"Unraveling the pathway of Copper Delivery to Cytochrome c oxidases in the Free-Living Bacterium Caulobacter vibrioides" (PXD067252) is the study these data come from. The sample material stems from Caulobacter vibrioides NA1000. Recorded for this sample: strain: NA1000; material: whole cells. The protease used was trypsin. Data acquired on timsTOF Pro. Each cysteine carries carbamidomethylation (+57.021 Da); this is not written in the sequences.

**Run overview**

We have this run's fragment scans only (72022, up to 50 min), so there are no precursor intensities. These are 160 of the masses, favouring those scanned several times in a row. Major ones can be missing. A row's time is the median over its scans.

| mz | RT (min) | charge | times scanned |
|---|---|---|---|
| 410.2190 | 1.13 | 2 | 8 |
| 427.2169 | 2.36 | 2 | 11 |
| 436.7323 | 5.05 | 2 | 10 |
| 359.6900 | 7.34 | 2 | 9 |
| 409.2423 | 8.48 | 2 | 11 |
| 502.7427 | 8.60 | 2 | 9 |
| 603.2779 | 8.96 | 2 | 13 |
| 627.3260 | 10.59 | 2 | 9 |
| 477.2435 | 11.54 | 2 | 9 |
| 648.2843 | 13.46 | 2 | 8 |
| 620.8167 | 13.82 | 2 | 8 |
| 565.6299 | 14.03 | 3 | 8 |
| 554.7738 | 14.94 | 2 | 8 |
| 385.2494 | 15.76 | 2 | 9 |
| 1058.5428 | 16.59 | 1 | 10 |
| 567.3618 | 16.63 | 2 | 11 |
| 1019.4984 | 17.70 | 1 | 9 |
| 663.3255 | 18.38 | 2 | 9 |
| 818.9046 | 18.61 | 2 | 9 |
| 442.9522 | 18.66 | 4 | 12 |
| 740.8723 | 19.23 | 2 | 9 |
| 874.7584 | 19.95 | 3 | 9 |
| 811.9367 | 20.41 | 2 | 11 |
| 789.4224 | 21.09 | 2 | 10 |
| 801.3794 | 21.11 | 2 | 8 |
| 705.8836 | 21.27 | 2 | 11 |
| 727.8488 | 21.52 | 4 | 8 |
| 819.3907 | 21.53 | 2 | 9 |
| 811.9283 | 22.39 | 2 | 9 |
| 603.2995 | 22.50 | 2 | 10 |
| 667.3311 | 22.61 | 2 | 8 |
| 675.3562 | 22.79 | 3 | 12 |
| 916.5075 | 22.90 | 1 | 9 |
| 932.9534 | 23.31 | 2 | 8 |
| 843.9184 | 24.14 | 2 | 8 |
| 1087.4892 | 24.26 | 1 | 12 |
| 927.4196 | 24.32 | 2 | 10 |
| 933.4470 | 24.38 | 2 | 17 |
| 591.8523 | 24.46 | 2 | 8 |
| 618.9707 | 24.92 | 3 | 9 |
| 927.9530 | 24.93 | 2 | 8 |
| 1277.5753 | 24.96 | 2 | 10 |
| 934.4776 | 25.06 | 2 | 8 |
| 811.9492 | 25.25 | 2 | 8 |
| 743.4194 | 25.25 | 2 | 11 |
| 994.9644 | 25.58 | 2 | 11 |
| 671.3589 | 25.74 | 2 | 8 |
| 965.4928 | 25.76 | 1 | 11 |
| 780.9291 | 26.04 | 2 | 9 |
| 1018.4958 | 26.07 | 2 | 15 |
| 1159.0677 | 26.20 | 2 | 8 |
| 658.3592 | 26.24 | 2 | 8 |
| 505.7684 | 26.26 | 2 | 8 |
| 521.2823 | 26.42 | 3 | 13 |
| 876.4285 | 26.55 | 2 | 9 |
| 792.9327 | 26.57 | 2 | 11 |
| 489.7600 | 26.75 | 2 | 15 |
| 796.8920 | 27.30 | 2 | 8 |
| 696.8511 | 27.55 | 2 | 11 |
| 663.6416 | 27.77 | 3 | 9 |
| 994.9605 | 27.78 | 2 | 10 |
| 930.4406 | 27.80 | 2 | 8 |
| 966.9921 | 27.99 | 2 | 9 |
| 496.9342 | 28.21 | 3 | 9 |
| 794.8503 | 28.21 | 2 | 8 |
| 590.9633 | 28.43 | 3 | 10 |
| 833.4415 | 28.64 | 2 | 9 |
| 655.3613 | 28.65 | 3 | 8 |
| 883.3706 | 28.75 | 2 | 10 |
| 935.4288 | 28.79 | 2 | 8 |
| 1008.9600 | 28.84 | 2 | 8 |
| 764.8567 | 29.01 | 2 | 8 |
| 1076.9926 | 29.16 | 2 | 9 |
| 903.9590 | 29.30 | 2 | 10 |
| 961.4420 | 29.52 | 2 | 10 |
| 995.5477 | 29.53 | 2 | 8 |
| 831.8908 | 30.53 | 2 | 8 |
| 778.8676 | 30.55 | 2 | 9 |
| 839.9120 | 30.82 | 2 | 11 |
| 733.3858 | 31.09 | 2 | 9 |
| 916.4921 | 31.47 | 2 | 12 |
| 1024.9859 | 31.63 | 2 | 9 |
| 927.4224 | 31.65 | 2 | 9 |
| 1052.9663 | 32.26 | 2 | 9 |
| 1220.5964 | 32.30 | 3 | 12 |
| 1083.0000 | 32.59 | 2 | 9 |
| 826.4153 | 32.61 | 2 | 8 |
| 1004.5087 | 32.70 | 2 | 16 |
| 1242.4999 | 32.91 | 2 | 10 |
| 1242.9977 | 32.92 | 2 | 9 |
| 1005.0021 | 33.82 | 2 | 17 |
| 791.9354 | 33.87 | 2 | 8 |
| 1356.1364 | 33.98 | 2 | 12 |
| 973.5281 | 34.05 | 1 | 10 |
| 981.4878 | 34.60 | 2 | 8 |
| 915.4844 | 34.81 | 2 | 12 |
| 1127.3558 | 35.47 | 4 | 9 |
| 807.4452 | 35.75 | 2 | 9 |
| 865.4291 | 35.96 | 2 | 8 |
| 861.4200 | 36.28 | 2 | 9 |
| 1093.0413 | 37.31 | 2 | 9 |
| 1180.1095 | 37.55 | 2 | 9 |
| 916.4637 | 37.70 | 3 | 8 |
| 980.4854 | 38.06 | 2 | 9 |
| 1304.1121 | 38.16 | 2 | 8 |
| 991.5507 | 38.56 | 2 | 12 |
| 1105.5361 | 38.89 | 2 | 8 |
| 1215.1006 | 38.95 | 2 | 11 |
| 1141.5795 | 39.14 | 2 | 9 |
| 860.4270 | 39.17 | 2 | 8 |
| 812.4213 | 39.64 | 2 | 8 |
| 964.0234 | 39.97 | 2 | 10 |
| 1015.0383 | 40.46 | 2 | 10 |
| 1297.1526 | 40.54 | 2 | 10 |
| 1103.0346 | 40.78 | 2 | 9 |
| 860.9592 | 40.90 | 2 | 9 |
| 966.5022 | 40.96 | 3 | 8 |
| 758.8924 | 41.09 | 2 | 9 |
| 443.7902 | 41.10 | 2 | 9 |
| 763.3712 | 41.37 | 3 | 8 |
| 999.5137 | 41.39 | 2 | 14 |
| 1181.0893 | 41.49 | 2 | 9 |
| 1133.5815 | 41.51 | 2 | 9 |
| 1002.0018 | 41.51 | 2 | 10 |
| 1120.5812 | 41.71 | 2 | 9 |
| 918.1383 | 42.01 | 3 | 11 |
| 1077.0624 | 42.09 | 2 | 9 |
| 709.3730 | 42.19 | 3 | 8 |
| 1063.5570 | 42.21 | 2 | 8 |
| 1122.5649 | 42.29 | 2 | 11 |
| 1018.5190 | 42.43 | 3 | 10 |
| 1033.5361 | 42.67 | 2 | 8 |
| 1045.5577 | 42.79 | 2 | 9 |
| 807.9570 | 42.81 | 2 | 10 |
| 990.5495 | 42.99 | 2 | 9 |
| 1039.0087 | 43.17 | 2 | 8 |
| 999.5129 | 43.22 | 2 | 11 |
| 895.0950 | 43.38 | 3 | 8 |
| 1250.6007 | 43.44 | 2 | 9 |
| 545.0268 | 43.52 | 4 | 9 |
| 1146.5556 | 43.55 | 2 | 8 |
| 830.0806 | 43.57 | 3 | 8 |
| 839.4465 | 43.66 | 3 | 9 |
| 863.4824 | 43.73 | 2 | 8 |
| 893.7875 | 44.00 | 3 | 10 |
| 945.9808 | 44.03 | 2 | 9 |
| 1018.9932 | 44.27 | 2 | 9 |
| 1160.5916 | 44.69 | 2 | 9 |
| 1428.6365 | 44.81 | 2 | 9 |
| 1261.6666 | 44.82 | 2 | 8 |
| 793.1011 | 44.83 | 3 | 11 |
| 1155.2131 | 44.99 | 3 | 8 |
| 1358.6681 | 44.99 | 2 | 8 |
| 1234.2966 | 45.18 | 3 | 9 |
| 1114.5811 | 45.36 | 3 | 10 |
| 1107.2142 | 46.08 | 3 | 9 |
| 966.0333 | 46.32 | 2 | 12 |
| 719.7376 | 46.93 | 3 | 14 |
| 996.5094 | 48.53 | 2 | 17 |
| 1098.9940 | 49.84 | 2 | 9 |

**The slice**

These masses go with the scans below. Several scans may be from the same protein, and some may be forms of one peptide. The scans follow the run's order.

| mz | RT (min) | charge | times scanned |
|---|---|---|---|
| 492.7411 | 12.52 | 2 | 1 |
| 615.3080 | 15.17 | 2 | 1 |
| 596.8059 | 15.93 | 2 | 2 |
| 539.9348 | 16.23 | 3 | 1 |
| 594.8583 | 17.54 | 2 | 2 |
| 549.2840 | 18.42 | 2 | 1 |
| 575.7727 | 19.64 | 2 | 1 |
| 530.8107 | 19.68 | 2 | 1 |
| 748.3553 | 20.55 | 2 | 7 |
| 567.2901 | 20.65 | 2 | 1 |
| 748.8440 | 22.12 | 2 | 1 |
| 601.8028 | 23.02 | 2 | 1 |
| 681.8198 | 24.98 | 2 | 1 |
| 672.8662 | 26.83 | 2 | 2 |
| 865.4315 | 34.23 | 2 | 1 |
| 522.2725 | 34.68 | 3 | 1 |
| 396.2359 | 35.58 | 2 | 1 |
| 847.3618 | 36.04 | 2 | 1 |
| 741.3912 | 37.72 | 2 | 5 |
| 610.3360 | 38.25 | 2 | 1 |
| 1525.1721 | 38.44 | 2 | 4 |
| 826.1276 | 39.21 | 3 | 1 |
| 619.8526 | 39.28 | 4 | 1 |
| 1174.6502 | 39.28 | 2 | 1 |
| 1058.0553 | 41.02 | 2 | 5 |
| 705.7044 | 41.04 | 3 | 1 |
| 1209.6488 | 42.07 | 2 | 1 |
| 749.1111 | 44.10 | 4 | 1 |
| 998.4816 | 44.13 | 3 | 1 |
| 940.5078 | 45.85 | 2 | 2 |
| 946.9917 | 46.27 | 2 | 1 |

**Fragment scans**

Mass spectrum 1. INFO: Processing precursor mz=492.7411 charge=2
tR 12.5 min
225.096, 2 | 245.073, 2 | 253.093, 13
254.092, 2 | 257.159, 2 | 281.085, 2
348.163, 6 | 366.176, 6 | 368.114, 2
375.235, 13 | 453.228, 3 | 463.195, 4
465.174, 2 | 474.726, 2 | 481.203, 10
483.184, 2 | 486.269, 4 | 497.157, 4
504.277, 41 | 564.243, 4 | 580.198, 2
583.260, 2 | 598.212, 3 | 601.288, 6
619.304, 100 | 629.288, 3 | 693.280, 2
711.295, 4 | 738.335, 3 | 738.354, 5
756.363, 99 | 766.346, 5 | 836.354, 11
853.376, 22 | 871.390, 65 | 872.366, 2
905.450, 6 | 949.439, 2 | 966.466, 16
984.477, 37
Labelled peaks: 375.235 y3 +TVR; 504.277 y4 +E; 619.304 y5 +D; 756.363 y6 +H; 871.390 y7 +D; 366.176 b3 +LDH; 481.203 b4 +D; 711.295 b6 +ET; 257.159 y2-17; 486.269 y4-18; 601.288 y5-18; 738.354 y6-18; 853.376 y7-18; 348.163 b3-18; 463.195 b4-18; 693.280 b6-18; 984.477 p; 253.093 internal DH; 483.184 internal HDET
Best candidate: LDHDETVR - 99%

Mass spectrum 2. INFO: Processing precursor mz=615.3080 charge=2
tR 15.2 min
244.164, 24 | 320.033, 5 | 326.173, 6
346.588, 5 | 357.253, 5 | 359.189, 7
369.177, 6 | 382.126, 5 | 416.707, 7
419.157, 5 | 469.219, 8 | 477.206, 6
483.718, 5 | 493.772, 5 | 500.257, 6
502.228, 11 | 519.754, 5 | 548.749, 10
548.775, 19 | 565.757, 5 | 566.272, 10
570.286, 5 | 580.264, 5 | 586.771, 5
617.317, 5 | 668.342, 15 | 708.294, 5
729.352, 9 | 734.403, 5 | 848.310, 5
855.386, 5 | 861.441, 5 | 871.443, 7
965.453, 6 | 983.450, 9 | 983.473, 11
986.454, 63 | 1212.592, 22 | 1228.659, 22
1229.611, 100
Labelled peaks: 244.164 y2 +PK; 359.189 y3 +D; 502.228 b4; 729.352 b6 +IN; 871.443 b8 +AA; 986.454 b9 +D; 1229.611 p
Best candidate: RDTEINAADPK - 90%

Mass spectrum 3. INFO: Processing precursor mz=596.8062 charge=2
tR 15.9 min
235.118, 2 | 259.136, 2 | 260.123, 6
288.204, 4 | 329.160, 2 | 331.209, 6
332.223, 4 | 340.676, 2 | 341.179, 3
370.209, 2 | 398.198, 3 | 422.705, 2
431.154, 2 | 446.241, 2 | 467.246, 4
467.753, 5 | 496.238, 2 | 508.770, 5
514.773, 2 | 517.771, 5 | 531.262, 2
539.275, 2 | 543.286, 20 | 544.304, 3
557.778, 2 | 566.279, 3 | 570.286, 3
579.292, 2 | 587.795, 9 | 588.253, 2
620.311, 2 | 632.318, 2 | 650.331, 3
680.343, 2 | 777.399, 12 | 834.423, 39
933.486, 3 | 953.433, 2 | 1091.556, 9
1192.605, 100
Labelled peaks: 331.209 y3 +GVR; 543.286 y5 +PD; 680.343 y6 +H; 340.676 y6(2+); 777.399 y7 +P; 834.423 y8 +G; 933.486 y9 +V; 467.246 y9(2+); 517.771 y10(2+) +T; 1091.556 y11 +G; 260.123 b3 +TGT; 650.331 b7; 508.770 y10-18(2+); 341.179 b4-18; 398.198 b5-18; 632.318 b7-18; 422.705 b9-18(2+); 587.795 p-18(2+); 1192.605 p; 235.118 internal PH
Best candidate: TGTVGPHPDGVR - 99%

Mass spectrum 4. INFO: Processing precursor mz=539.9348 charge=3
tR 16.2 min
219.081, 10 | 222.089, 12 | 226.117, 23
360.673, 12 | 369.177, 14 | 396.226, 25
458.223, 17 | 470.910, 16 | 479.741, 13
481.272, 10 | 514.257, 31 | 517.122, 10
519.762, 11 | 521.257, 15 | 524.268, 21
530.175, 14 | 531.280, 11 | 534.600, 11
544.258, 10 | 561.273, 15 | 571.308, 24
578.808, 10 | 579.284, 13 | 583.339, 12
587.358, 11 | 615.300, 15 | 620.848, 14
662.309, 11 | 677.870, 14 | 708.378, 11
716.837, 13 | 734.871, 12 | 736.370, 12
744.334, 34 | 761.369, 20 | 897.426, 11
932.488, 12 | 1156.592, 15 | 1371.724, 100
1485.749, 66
Labelled peaks: 531.280 y4; 761.369 y6 +TE; 1156.592 y10; 578.808 y10(2+); 1371.724 y12 +SK; 744.334 b7; 479.741 b9(2+) +LT; 544.258 b10(2+) +E; 514.257 y4-17; 734.871 y13-18(2+); 219.081 a2; 396.226 internal PQGL
Best candidate: MDSKPQGLTEQQQK - 90%

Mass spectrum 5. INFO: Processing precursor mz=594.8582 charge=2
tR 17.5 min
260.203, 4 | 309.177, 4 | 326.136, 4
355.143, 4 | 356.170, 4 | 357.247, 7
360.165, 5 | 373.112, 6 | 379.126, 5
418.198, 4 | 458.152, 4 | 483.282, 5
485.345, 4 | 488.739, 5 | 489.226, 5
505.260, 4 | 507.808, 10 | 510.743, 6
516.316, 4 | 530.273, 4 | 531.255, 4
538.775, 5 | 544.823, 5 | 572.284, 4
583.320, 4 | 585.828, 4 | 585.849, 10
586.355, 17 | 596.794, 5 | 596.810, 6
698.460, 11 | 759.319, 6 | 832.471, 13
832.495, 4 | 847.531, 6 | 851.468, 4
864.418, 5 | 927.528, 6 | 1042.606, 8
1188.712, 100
Labelled peaks: 357.247 y3 +PLK; 485.345 y4 +K; 698.460 y7 +AAA; 832.471 b8; 1042.606 b10 +PL; 585.849 p-18(2+); 1188.712 p
Best candidate: KSQFAAAKPLK - 90%

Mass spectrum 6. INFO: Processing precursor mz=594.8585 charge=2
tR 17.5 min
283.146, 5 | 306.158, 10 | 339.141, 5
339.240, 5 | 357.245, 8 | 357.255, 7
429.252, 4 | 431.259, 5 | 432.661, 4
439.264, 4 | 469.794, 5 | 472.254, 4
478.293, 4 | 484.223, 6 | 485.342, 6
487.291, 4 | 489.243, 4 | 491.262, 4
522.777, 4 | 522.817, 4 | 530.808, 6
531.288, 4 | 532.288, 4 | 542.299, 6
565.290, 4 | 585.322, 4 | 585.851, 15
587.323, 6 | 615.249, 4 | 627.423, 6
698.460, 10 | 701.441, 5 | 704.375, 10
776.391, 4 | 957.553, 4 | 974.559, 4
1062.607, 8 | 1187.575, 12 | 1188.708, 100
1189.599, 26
The same precursor as scan 5 and at about the same time. The peaks in common include that scan's y3, y4 and y7.
Labelled peaks: 357.245 y3 +PLK; 485.342 y4 +K; 627.423 y6 +AA; 698.460 y7 +A; 487.291 y9(2+) +QF; 530.808 y10(2+) +S; 491.262 b4; 704.375 b7 +AAA; 339.240 y3-18; 585.851 p-18(2+); 1188.708 p
Best candidate: KSQFAAAKPLK - 99%

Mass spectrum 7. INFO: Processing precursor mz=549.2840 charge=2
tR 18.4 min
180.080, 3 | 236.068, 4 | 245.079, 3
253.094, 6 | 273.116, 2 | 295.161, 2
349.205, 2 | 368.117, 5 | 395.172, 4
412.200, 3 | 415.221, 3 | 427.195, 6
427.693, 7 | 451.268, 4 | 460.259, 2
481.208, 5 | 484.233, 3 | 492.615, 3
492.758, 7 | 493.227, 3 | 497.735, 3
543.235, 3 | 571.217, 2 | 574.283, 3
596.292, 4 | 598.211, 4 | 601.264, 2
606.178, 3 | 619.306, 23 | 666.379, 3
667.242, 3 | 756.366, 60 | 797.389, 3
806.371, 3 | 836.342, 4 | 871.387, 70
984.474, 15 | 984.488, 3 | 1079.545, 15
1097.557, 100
Against scan 1, the neutral mass is about 113.09 Da heavier. Recurring here: scan 1's y5, y6 and y7.
Labelled peaks: 619.306 y5; 756.366 y6 +H; 871.387 y7 +D; 984.474 y8 +L; 427.195 y7-18(2+); 427.693 y7-17(2+); 484.233 y8-17(2+); 806.371 b7-18; 1097.557 p; 253.094 internal DH; 368.117 internal DHD; 481.208 internal LDHD
Best candidate: LLDHDETVR - 98%

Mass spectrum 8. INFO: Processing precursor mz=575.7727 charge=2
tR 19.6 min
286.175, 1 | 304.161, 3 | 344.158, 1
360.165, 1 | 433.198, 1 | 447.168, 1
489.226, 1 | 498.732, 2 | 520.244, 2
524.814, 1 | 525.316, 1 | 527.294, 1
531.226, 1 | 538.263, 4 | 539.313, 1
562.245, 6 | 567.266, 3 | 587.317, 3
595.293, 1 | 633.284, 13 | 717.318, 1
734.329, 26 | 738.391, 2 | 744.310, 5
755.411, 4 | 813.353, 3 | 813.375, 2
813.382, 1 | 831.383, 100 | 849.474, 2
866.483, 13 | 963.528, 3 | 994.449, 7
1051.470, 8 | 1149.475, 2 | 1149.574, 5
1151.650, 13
Labelled peaks: 304.161 y2 +ER; 433.198 y3 +E; 562.245 y4 +E; 633.284 y5 +A; 734.329 y6 +T; 831.383 y7 +P; 994.449 y8 +Y; 1051.470 y9 +G; 813.375 y7-18; 567.266 p-17(2+)
Best candidate: VGYPTAEEER - 99%

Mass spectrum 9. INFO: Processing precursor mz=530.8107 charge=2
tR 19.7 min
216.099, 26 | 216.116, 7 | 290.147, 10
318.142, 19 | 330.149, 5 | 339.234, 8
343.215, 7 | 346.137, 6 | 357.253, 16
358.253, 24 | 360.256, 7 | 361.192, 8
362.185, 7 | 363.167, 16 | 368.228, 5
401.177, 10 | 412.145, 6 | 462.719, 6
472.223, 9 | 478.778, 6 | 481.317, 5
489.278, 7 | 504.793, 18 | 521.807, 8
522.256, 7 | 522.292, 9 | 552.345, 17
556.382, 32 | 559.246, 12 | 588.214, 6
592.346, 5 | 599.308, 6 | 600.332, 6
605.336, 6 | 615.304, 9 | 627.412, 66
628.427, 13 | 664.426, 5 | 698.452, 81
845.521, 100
Relative to scan 6, the neutral mass is about 128.10 Da lighter. Shared peaks include that scan's y3, y6 and y7. Moved by the same mass: scan 6's b4 to 363.167 (b3 here).
Labelled peaks: 357.253 y3 +PLK; 556.382 y5 +AK; 627.412 y6 +A; 698.452 y7 +A; 845.521 y8 +F; 216.099 b2 +SQ; 363.167 b3 +F; 478.778 y9-17(2+); 346.137 b3-17; 559.246 b6-17; 521.807 p-18(2+); 522.292 p-17(2+); 368.228 internal AAKP
Best candidate: SQFAAAKPLK - 99%

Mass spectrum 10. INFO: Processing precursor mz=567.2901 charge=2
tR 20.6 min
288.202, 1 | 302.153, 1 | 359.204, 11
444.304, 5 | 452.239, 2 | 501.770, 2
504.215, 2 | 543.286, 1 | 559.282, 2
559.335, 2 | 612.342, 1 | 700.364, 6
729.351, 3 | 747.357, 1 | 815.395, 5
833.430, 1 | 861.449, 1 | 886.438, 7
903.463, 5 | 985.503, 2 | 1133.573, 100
Labelled peaks: no assignments
Best candidate: not identified

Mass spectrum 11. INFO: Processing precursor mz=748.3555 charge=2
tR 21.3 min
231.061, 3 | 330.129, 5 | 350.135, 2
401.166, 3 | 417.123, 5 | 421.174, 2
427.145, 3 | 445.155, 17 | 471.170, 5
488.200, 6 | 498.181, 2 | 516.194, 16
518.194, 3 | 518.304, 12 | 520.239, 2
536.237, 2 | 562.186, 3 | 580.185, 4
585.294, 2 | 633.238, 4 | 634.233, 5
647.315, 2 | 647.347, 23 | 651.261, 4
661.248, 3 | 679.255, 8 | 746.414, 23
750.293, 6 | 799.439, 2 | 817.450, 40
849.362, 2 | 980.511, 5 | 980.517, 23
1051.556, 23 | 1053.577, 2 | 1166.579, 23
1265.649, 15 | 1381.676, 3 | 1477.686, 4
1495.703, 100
Labelled peaks: 518.304 y4; 647.347 y5 +E; 746.414 y6 +V; 817.450 y7 +A; 980.517 y8 +Y; 1051.556 y9 +A; 1166.579 y10 +D; 1265.649 y11 +V; 231.061 b2 +DD; 330.129 b3 +V; 445.155 b4 +D; 516.194 b5 +A; 679.255 b6 +Y; 750.293 b7 +A; 849.362 b8 +V; 799.439 y7-18; 427.145 b4-18; 498.181 b5-18; 661.248 b6-18; 488.200 a5; 651.261 a6; 1495.703 p; 350.135 internal DAY; 401.166 internal DVDA; 421.174 internal DAYA
Best candidate: DDVDAYAVESQKR - 99%

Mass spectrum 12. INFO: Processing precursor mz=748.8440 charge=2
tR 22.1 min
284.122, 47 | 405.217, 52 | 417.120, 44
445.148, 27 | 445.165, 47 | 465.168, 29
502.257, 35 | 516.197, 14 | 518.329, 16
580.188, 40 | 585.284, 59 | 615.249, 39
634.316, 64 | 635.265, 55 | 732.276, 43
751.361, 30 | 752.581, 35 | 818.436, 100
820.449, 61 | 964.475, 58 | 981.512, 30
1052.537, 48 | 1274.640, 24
Against scan 11, this peptide measures about 0.98 Da heavier. Recurring here: scan 11's b4 and b5. Moved by the same mass: scan 11's y7 to 818.436, y8 to 981.512, y9 to 1052.537.
Labelled peaks: 818.436 y7; 981.512 y8 +Y; 1052.537 y9 +A; 445.165 b4; 516.197 b5 +A; 502.257 y4-17; 964.475 y8-17; 732.276 b7-18; 405.217 internal AYAV
Best candidate: DDVDAYAVESQ[Deamidated]KR - 55%

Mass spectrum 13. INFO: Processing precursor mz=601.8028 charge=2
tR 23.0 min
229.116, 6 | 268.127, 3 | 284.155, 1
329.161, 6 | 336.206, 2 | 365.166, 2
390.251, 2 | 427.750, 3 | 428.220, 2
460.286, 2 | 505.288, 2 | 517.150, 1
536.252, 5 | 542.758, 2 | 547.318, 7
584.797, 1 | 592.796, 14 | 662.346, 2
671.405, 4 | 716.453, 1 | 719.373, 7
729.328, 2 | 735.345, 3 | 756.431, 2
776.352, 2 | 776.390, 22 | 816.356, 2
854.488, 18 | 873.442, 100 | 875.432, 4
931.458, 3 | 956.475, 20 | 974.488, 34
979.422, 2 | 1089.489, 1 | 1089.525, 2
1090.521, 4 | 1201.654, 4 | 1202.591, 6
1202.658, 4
Labelled peaks: no assignments
Best candidate: unknown

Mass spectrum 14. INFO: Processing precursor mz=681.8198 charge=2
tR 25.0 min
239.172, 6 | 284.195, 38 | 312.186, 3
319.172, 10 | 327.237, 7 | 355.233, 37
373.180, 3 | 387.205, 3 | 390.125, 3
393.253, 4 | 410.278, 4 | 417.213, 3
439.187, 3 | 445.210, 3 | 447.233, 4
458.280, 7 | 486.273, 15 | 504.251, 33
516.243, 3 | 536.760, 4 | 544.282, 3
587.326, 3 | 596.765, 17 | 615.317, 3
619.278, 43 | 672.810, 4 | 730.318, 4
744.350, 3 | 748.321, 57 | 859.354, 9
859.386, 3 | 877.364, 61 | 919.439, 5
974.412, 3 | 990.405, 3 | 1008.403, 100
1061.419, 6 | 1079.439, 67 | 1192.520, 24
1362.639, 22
Labelled peaks: 319.172 y3 +SGR; 447.233 y4 +Q; 504.251 y5 +G; 619.278 y6 +D; 748.321 y7 +E; 877.364 y8 +E; 439.187 y8(2+); 1008.403 y9 +M; 1079.439 y10 +A; 1192.520 y11 +L; 596.765 y11(2+); 284.195 b3 +AVL; 355.233 b4 +A; 486.273 b5 +M; 615.317 b6 +E; 744.350 b7 +E; 859.386 b8 +D; 730.318 y7-18; 859.354 y8-18; 1061.419 y10-18; 327.237 a4; 458.280 a5; 672.810 p-18(2+); 445.210 internal LAME
Best candidate: AVLAMEEDGQSGR - 99%

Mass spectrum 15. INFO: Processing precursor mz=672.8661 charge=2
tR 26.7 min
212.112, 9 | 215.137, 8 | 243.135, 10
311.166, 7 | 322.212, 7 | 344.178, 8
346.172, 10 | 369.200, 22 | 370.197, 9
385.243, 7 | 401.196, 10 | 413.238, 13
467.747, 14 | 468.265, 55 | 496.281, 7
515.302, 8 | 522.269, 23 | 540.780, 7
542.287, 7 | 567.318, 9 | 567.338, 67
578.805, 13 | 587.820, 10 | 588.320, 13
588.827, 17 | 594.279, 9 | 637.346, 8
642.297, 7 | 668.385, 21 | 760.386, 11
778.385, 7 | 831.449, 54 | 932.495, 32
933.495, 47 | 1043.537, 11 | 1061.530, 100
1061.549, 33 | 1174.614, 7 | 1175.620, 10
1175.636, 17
Labelled peaks: 369.200 y3 +HGR; 468.265 y4 +V; 567.338 y5 +V; 668.385 y6 +T; 831.449 y7 +Y; 932.495 y8 +T; 1061.530 y9 +E; 1174.614 y10 +I; 587.820 y10(2+); 637.346 y11(2+) +V; 413.238 b4; 778.385 b7 +TYT; 1043.537 y9-18; 522.269 y9-18(2+); 578.805 y10-18(2+); 496.281 b5-18; 760.386 b7-18; 385.243 a4; 215.137 internal IE-28; 243.135 internal IE; 588.320 y10(2+) M+1; 588.827 y10(2+) M+2; 1175.620 y10 M+1
Best candidate: AVIETYTVVHGR - 99%

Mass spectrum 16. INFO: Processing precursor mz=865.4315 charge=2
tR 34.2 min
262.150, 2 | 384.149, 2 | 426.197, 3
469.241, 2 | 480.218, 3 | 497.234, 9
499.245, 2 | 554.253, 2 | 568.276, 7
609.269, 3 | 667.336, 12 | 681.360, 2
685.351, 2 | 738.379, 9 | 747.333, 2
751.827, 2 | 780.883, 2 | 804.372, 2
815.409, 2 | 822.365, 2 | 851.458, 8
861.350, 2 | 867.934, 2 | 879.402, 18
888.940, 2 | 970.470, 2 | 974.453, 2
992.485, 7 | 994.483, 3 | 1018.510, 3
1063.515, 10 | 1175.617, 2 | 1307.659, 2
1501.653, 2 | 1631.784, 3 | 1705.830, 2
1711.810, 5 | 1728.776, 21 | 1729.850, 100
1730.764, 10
Labelled peaks: 262.150 y2 +SR; 480.218 y4 +SM; 609.269 y5 +E; 822.365 y8 +GGV; 879.402 y9 +G; 992.485 y10 +I; 1063.515 y11 +A; 426.197 b5; 497.234 b6 +A; 554.253 b7 +G; 667.336 b8 +L; 738.379 b9 +A; 851.458 b10 +I; 747.333 y7-18; 804.372 y8-18; 469.241 a6; 1729.850 p
Best candidate: VAS[Dehydrated]GEAGLAIGGGVESMSR - 55%; or VASGE[Dehydrated]AGLAIGGGVESMSR - 30%
The doubt is over which residue is modified.

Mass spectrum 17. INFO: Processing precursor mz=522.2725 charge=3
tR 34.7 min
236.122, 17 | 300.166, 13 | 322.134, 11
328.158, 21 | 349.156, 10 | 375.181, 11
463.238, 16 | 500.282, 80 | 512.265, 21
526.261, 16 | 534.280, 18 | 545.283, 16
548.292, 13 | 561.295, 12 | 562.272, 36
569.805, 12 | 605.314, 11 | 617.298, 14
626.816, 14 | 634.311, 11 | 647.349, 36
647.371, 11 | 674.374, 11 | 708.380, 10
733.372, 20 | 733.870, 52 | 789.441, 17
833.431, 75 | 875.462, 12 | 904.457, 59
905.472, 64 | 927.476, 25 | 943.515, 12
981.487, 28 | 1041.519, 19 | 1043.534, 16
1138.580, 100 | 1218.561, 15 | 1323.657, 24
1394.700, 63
Labelled peaks: 500.282 y4; 647.349 y5 +F; 833.431 y6 +W; 904.457 y7 +A; 1041.519 y8 +H; 1138.580 y9 +P; 626.816 y10(2+) +N; 1323.657 y11 +A; 1394.700 y12 +A; 733.372 y13(2+) +A; 512.265 y8-18(2+)
Best candidate: VAAANPHAWFPVER - 99%

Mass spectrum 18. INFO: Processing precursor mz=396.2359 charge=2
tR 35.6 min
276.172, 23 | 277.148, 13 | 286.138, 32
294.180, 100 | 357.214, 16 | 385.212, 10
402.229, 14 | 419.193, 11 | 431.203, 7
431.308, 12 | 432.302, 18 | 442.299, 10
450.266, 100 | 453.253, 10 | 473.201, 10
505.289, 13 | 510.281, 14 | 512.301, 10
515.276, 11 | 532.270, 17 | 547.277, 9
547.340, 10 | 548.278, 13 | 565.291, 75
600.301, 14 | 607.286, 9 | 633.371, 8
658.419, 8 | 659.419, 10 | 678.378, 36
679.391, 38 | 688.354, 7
Labelled peaks: no assignments
Best candidate: no peptide assigned

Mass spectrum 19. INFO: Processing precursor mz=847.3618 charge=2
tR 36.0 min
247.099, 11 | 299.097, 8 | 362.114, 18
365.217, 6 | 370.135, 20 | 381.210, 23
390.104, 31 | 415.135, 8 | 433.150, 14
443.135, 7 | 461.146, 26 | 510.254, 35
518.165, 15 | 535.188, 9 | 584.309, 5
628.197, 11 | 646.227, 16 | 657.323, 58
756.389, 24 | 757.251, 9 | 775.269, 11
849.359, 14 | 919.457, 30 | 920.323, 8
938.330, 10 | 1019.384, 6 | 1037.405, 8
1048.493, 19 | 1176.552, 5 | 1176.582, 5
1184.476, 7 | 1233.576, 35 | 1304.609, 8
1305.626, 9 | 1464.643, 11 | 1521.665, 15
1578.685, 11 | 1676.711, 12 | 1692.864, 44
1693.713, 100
Labelled peaks: 381.210 y3 +YAK; 510.254 y4 +E; 657.323 y5 +F; 756.389 y6 +V; 919.457 y7 +Y; 1048.493 y8 +E; 1176.552 y9 +Q; 1233.576 y10 +G; 1304.609 y11 +A; 1464.643 y12 +C; 1521.665 y13 +G; 1578.685 y14 +G; 390.104 b4; 461.146 b5 +A; 518.165 b6 +G; 646.227 b7 +Q; 775.269 b8 +E; 938.330 b9 +Y; 1037.405 b10 +V; 1184.476 b11 +F; 443.135 b5-18; 757.251 b8-18; 920.323 b9-18; 1019.384 b10-18; 362.114 a4; 433.150 a5; 1693.713 p
Best candidate: N[Deamidated]GGCAGQEYVFEYAK - 99%

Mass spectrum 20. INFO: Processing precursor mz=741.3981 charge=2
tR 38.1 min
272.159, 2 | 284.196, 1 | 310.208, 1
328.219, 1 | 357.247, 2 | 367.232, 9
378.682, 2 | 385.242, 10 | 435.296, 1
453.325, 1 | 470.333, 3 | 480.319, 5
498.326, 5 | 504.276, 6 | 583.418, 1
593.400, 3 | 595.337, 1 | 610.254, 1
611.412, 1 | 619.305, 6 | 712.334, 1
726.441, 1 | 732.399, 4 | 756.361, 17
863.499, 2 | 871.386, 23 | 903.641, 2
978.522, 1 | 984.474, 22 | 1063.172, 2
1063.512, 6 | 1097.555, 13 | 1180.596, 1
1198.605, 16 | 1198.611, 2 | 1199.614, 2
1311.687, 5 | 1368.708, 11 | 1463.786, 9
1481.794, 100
Compared with scan 7, this peptide measures about 384.23 Da heavier. Shared peaks include scan 7's y5, y6, y7 and y8.
Labelled peaks: 504.276 y4; 619.305 y5 +D; 756.361 y6 +H; 378.682 y6(2+); 871.386 y7 +D; 984.474 y8 +L; 1097.555 y9 +L; 1198.605 y10 +T; 1311.687 y11 +L; 1368.708 y12 +G; 284.196 b3 +LGL; 385.242 b4 +T; 498.326 b5 +L; 611.412 b6 +L; 726.441 b7 +D; 863.499 b8 +H; 978.522 b9 +D; 1180.596 y10-18; 367.232 b4-18; 480.319 b5-18; 593.400 b6-18; 357.247 a4; 470.333 a5; 583.418 a6; 732.399 p-18(2+); 1481.794 p; 272.159 internal GLT; 1199.614 y10 M+1
Best candidate: LGLTLLDHDETVR - 99%

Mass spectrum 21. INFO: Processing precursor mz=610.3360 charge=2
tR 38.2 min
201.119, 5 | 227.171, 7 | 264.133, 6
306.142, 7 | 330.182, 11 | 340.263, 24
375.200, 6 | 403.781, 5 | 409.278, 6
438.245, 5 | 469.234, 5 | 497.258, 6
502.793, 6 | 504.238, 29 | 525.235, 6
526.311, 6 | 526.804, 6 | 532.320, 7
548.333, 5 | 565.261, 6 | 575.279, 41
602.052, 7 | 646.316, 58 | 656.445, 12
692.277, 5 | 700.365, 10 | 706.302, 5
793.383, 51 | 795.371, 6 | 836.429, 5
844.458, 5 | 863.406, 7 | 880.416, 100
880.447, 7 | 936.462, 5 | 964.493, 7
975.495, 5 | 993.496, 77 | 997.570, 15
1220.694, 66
Labelled peaks: 375.200 y3 +AER; 504.238 y4 +E; 575.279 y5 +A; 646.316 y6 +A; 793.383 y7 +F; 880.416 y8 +S; 993.496 y9 +L; 497.258 y9(2+); 340.263 b3 +ILL; 863.406 y8-17; 975.495 y9-18; 409.278 b4-18; 306.142 internal SFA
Best candidate: ILLSFAAEAER - 99%

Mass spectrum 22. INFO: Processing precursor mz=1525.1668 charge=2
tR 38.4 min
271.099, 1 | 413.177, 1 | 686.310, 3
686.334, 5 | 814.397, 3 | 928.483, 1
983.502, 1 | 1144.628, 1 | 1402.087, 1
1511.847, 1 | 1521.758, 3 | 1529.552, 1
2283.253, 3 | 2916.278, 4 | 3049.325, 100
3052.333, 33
Labelled peaks: 686.334 y7; 814.397 y8 +Q; 1402.087 b26(2+); 2916.278 b27 +L; 3049.325 p
Best candidate: FVFHNPNETDACGCGESVTIQPAAEALD - 60%

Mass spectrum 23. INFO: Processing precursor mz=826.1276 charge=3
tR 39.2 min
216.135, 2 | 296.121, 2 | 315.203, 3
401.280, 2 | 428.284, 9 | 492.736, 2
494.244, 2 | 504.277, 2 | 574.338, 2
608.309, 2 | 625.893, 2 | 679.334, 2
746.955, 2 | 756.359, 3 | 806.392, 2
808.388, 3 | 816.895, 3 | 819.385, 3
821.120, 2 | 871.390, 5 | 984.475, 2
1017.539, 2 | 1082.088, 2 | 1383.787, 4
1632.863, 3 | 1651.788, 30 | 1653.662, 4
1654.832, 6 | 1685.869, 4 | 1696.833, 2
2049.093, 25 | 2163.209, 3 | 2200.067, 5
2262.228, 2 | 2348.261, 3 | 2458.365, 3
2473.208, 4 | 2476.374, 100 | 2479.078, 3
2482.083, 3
Relative to scan 20, this peptide measures about 994.58 Da heavier. The peaks in common include that scan's y4, y6, y7 and y8.
Labelled peaks: 504.277 y4; 756.359 y6 +HD; 871.390 y7 +D; 984.475 y8 +L; 492.736 y8(2+); 2049.093 y18; 2348.261 y21 +SVI; 216.135 b2 +KS; 315.203 b3 +V; 428.284 b4 +I; 746.955 b14(2+); 574.338 b11-18(2+); 2476.374 p
Best candidate: KSVIPVKDQLGLTLLDHDETVR - 90%

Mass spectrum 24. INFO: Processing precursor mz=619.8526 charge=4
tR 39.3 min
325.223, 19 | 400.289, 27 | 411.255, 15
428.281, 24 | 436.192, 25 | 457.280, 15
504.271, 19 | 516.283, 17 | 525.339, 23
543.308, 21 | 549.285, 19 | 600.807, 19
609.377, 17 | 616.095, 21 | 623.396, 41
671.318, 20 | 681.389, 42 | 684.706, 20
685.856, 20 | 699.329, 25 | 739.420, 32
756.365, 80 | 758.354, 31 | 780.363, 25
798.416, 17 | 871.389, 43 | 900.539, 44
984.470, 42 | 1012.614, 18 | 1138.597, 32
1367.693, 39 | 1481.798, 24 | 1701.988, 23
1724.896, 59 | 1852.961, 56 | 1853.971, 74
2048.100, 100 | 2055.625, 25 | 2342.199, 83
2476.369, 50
Same neutral mass as scan 23, at another charge and at about the same time. The peaks in common include scan 23's b4, y4, y6, y7 and y8.
Labelled peaks: 504.271 y4; 756.365 y6 +HD; 871.389 y7 +D; 436.192 y7(2+); 984.470 y8 +L; 549.285 y9(2+) +L; 1481.798 y13; 1724.896 y15 +DQ; 1852.961 y16 +K; 428.281 b4; 525.339 b5 +P; 411.255 b4-17; 400.289 a4; 2476.369 p; 325.223 internal PVK; 681.389 internal PVKDQL; 1853.971 y16 M+1
Best candidate: KSVIPVKDQLGLTLLDHDETVR - 90%

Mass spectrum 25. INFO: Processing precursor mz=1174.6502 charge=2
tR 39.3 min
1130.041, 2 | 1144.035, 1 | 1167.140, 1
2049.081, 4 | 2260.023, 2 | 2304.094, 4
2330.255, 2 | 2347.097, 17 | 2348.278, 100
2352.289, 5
Labelled peaks: 2049.081 y18; 2348.278 p
Best candidate: SVIPVKDQLGLTLLDHDETVR - 60%

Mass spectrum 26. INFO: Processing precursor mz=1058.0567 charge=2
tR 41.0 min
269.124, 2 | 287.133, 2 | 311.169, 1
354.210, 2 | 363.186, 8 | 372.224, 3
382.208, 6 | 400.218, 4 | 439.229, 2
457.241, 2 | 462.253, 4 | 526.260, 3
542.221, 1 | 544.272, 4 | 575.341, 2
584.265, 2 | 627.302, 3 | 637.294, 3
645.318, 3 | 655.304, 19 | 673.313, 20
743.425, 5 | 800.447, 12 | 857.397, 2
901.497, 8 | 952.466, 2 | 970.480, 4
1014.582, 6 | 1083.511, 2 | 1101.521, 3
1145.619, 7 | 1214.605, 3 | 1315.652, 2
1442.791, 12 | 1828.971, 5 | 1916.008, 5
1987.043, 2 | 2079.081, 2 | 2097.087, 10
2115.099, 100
Labelled peaks: 363.186 y3 +SEK; 462.253 y4 +V; 575.341 y5 +L; 743.425 y7 +PA; 800.447 y8 +G; 901.497 y9 +T; 1014.582 y10 +L; 1145.619 y11 +M; 1442.791 y14 +PSI; 1828.971 y18; 1916.008 y19 +S; 1987.043 y20 +A; 287.133 b4; 400.218 b5 +I; 457.241 b6 +G; 544.272 b7 +S; 673.313 b8 +E; 857.397 b10 +PS; 970.480 b11 +I; 1101.521 b12 +M; 1214.605 b13 +L; 1315.652 b14 +T; 269.124 b4-18; 382.208 b5-18; 439.229 b6-18; 526.260 b7-18; 655.304 b8-18; 952.466 b11-18; 1083.511 b12-18; 372.224 a5; 645.318 a8; 2115.099 p
Best candidate: GAASIGSEPSIMLTGPALVSEK - 99%

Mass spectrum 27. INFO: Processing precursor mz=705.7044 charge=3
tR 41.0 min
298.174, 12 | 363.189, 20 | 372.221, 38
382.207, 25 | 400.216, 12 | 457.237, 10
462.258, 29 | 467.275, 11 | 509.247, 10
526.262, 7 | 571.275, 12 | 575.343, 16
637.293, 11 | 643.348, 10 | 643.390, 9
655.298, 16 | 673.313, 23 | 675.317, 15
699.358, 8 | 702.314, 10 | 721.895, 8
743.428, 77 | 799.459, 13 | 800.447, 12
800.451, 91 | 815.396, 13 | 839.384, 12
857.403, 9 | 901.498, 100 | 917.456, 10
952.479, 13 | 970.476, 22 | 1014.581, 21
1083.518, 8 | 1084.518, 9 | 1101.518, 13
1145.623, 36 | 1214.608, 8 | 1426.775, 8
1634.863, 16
The same neutral mass as scan 26, at another charge and at about the same time. Shared peaks include scan 26's y3, y4, y5, y7, y8, y9, y10 and y11.
Labelled peaks: 363.189 y3 +SEK; 462.258 y4 +V; 575.343 y5 +L; 743.428 y7 +PA; 372.221 y7(2+); 800.451 y8 +G; 901.498 y9 +T; 1014.581 y10 +L; 1145.623 y11 +M; 721.895 y14(2+) +PSI; 400.216 b5; 457.237 b6 +G; 673.313 b8 +SE; 857.403 b10 +PS; 970.476 b11 +I; 1101.518 b12 +M; 1214.608 b13 +L; 382.207 b5-18; 526.262 b7-18; 655.298 b8-18; 839.384 b10-18; 952.479 b11-18; 1083.518 b12-18; 298.174 internal PSI; 643.348 internal PSIMLT; 1084.518 b12-18 M+1
Best candidate: GAASIGSEPSIMLTGPALVSEK - 99%

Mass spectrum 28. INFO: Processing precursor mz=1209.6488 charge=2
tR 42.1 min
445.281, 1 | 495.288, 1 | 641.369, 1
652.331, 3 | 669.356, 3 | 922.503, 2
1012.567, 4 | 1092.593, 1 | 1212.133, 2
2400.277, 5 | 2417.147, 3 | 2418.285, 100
Labelled peaks: 445.281 y4; 1012.567 y9; 669.356 b7; 922.503 b10 +GPV; 1092.593 b12 +AV; 652.331 b7-17; 2418.285 p
Best candidate: QGLEAGIGPVAVAAGDPEIVEAVQK - 60%

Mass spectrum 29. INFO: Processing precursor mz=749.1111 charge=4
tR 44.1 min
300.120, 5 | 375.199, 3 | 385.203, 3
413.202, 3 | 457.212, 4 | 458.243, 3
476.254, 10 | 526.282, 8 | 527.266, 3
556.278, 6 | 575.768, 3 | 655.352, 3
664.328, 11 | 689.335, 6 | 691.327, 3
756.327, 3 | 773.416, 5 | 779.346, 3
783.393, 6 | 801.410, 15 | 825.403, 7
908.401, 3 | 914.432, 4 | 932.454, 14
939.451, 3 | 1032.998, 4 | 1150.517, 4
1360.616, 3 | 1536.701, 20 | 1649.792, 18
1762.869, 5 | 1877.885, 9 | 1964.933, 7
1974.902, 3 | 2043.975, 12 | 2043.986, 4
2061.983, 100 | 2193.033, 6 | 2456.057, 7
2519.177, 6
Labelled peaks: 527.266 y5; 664.328 y6 +H; 779.346 y7 +D; 908.401 y8 +E; 1150.517 y10 +LE; 575.768 y10(2+); 1536.701 y14; 1649.792 y15 +L; 825.403 y15(2+); 1762.869 y16 +I; 1877.885 y17 +D; 939.451 y17(2+); 1964.933 y18 +S; 2061.983 y19 +P; 2193.033 y20 +M; 375.199 b3 +VQF; 476.254 b4 +T; 801.410 b7 +PDL; 932.454 b8 +M; 1360.616 y12-18; 2043.975 y19-18; 458.243 b4-18; 556.278 b5-17; 783.393 b7-18; 914.432 b8-18; 773.416 a7; 300.120 internal PSD; 413.202 internal PSDI; 457.212 internal PDLM
Best candidate: VQFTPDLMPSDILGTEVLEEDHGTGHR - 99%

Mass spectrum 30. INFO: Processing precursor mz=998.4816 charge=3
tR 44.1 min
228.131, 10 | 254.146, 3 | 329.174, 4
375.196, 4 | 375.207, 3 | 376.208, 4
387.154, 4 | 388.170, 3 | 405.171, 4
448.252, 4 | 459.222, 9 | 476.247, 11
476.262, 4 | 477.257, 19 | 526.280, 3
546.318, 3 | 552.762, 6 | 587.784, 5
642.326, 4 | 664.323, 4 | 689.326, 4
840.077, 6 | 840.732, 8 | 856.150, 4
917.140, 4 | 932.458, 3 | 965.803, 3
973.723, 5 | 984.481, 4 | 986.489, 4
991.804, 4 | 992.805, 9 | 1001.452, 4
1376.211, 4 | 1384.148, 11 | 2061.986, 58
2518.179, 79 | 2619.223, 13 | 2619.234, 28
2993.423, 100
Same neutral mass as scan 29, in a different charge state and at about the same time. Recurring here: that scan's b3, b4, b8, y6 and y19.
Labelled peaks: 664.323 y6; 2061.986 y19; 2518.179 y23; 2619.234 y24 +T; 228.131 b2 +VQ; 375.207 b3 +F; 476.247 b4 +T; 932.458 b8; 459.222 b4-17; 448.252 a4; 992.805 p-17(3+); 2993.423 p
Best candidate: VQFTPDLMPSDILGTEVLEEDHGTGHR - 60%

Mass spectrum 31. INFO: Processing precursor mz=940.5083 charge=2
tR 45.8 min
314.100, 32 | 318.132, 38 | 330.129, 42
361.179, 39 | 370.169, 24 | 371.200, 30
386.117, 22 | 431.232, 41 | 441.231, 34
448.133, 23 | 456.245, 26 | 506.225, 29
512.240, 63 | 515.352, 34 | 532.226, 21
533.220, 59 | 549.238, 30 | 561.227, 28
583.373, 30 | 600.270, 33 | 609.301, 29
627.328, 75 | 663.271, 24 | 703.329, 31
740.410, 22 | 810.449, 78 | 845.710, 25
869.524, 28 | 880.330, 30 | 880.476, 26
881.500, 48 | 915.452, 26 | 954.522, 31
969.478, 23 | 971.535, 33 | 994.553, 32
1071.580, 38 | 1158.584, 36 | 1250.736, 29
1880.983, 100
Labelled peaks: 361.179 y3 +ARD; 810.449 y8; 881.500 y9 +A; 994.553 y10 +L; 318.132 b3 +TTD; 532.226 b5 +DV; 512.240 y5-17; 609.301 y6-17; 330.129 internal DDV
Best candidate: TTDDVVAALLAALPAPARD - 90%

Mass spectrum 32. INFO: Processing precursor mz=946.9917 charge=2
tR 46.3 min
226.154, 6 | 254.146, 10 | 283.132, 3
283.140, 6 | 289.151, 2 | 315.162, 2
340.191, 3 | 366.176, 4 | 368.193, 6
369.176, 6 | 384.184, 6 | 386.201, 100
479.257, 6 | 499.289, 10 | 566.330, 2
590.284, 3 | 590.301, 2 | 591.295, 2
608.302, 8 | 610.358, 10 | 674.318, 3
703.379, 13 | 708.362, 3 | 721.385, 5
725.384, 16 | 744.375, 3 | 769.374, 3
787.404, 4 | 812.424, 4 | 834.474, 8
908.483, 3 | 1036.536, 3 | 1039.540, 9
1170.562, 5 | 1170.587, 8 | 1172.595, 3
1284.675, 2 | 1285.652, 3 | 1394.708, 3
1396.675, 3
Labelled peaks: no assignments
Best candidate: unassigned

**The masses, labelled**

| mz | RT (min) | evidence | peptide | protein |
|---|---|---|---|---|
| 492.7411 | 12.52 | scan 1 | LDHDETVR | 3-ketoacyl-CoA thiolase (A0A0H3C565) |
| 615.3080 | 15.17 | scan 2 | RDTEINAADPK | DUF1800 domain-containing protein (A0A0H3CAT6) |
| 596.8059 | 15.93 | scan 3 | TGTVGPHPDGVR | Acetyl-coenzyme A synthetase (A0A0H3C820) |
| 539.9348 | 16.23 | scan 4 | MDSKPQGLTEQQQK | DUF5655 domain-containing protein (A0A0H3CAY4) |
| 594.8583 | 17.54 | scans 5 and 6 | KSQFAAAKPLK | DUF5655 domain-containing protein (A0A0H3CAY4) |
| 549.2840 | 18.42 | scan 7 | LLDHDETVR | 3-ketoacyl-CoA thiolase (A0A0H3C565) |
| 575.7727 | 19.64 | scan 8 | VGYPTAEEER | AAA-family ATPase (A0A0H3CBU4) |
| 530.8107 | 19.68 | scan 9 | SQFAAAKPLK | DUF5655 domain-containing protein (A0A0H3CAY4) |
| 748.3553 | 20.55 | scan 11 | DDVDAYAVESQKR | 3-ketoacyl-CoA thiolase (A0A0H3C565) |
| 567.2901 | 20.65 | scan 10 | unknown | - |
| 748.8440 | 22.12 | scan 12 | DDVDAYAVESQ[Deamidated]KR (uncertain) | 3-ketoacyl-CoA thiolase (A0A0H3C565), if the peptide is right |
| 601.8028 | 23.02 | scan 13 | unknown | - |
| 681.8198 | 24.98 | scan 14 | AVLAMEEDGQSGR | 3-deoxy-manno-octulosonate cytidylyltransferase (A0A0H3CB80) |
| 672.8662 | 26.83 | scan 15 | AVIETYTVVHGR | Acetyl-coenzyme A synthetase (A0A0H3C820) |
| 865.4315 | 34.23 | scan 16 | VAS[Dehydrated]GEAGLAIGGGVESMSR (site uncertain) | 3-ketoacyl-CoA thiolase (A0A0H3C565) |
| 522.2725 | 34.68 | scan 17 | VAAANPHAWFPVER | Acetyl-coenzyme A synthetase (A0A0H3C820) |
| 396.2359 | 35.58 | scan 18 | unknown | - |
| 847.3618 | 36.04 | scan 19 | N[Deamidated]GGCAGQEYVFEYAK | HesB protein family (A0A0H3C942) |
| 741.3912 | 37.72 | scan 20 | LGLTLLDHDETVR | 3-ketoacyl-CoA thiolase (A0A0H3C565) |
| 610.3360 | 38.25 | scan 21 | ILLSFAAEAER | AAA-family ATPase (A0A0H3CBU4) |
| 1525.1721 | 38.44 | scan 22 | FVFHNPNETDACGCGESVTIQPAAEALD (uncertain) | HesB protein family (A0A0H3C942), if the peptide is right |
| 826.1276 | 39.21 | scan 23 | KSVIPVKDQLGLTLLDHDETVR | 3-ketoacyl-CoA thiolase (A0A0H3C565) |
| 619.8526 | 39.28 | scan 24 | KSVIPVKDQLGLTLLDHDETVR | 3-ketoacyl-CoA thiolase (A0A0H3C565) |
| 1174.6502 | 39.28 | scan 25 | SVIPVKDQLGLTLLDHDETVR (uncertain) | 3-ketoacyl-CoA thiolase (A0A0H3C565), if the peptide is right |
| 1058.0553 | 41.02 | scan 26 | GAASIGSEPSIMLTGPALVSEK | 3-ketoacyl-CoA thiolase (A0A0H3C565) |
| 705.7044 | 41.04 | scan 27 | GAASIGSEPSIMLTGPALVSEK | 3-ketoacyl-CoA thiolase (A0A0H3C565) |
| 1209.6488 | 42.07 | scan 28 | QGLEAGIGPVAVAAGDPEIVEAVQK (uncertain) | 3-deoxy-manno-octulosonate cytidylyltransferase (A0A0H3CB80), if the peptide is right |
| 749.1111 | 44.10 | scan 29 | VQFTPDLMPSDILGTEVLEEDHGTGHR | AAA-family ATPase (A0A0H3CBU4) |
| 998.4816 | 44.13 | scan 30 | VQFTPDLMPSDILGTEVLEEDHGTGHR (uncertain) | AAA-family ATPase (A0A0H3CBU4), if the peptide is right |
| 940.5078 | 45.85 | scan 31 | TTDDVVAALLAALPAPARD | AAA-family ATPase (A0A0H3CBU4) |
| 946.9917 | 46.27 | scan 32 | unknown | - |

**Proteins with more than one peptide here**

- Scans 1, 7, 11, 16, 20, 23, 24, 26 and 27: 7 peptides of 3-ketoacyl-CoA thiolase (CCNA_00075, A0A0H3C565). These scans cover residues 105-123, 164-176, 188-209 and 286-307 of its 401 residues. Scans 12 and 25 may belong here too.
- Scans 3, 15 and 17: 3 peptides of Acetyl-coenzyme A synthetase (CCNA_02045, A0A0H3C820). These scans cover residues 216-229, 447-458 and 499-510 of its 516 residues.
- Scans 4, 5, 6 and 9: 3 peptides of DUF5655 domain-containing protein (CCNA_02556, A0A0H3CAY4). These scans cover residues 1-14 and 126-136 of its 193 residues.
- Scans 8, 21, 29 and 31: 4 peptides of AAA-family ATPase (CCNA_02917, A0A0H3CBU4). These scans cover residues 78-104, 187-196, 305-315 and 317-335 of its 335 residues. Scan 30 may belong here too.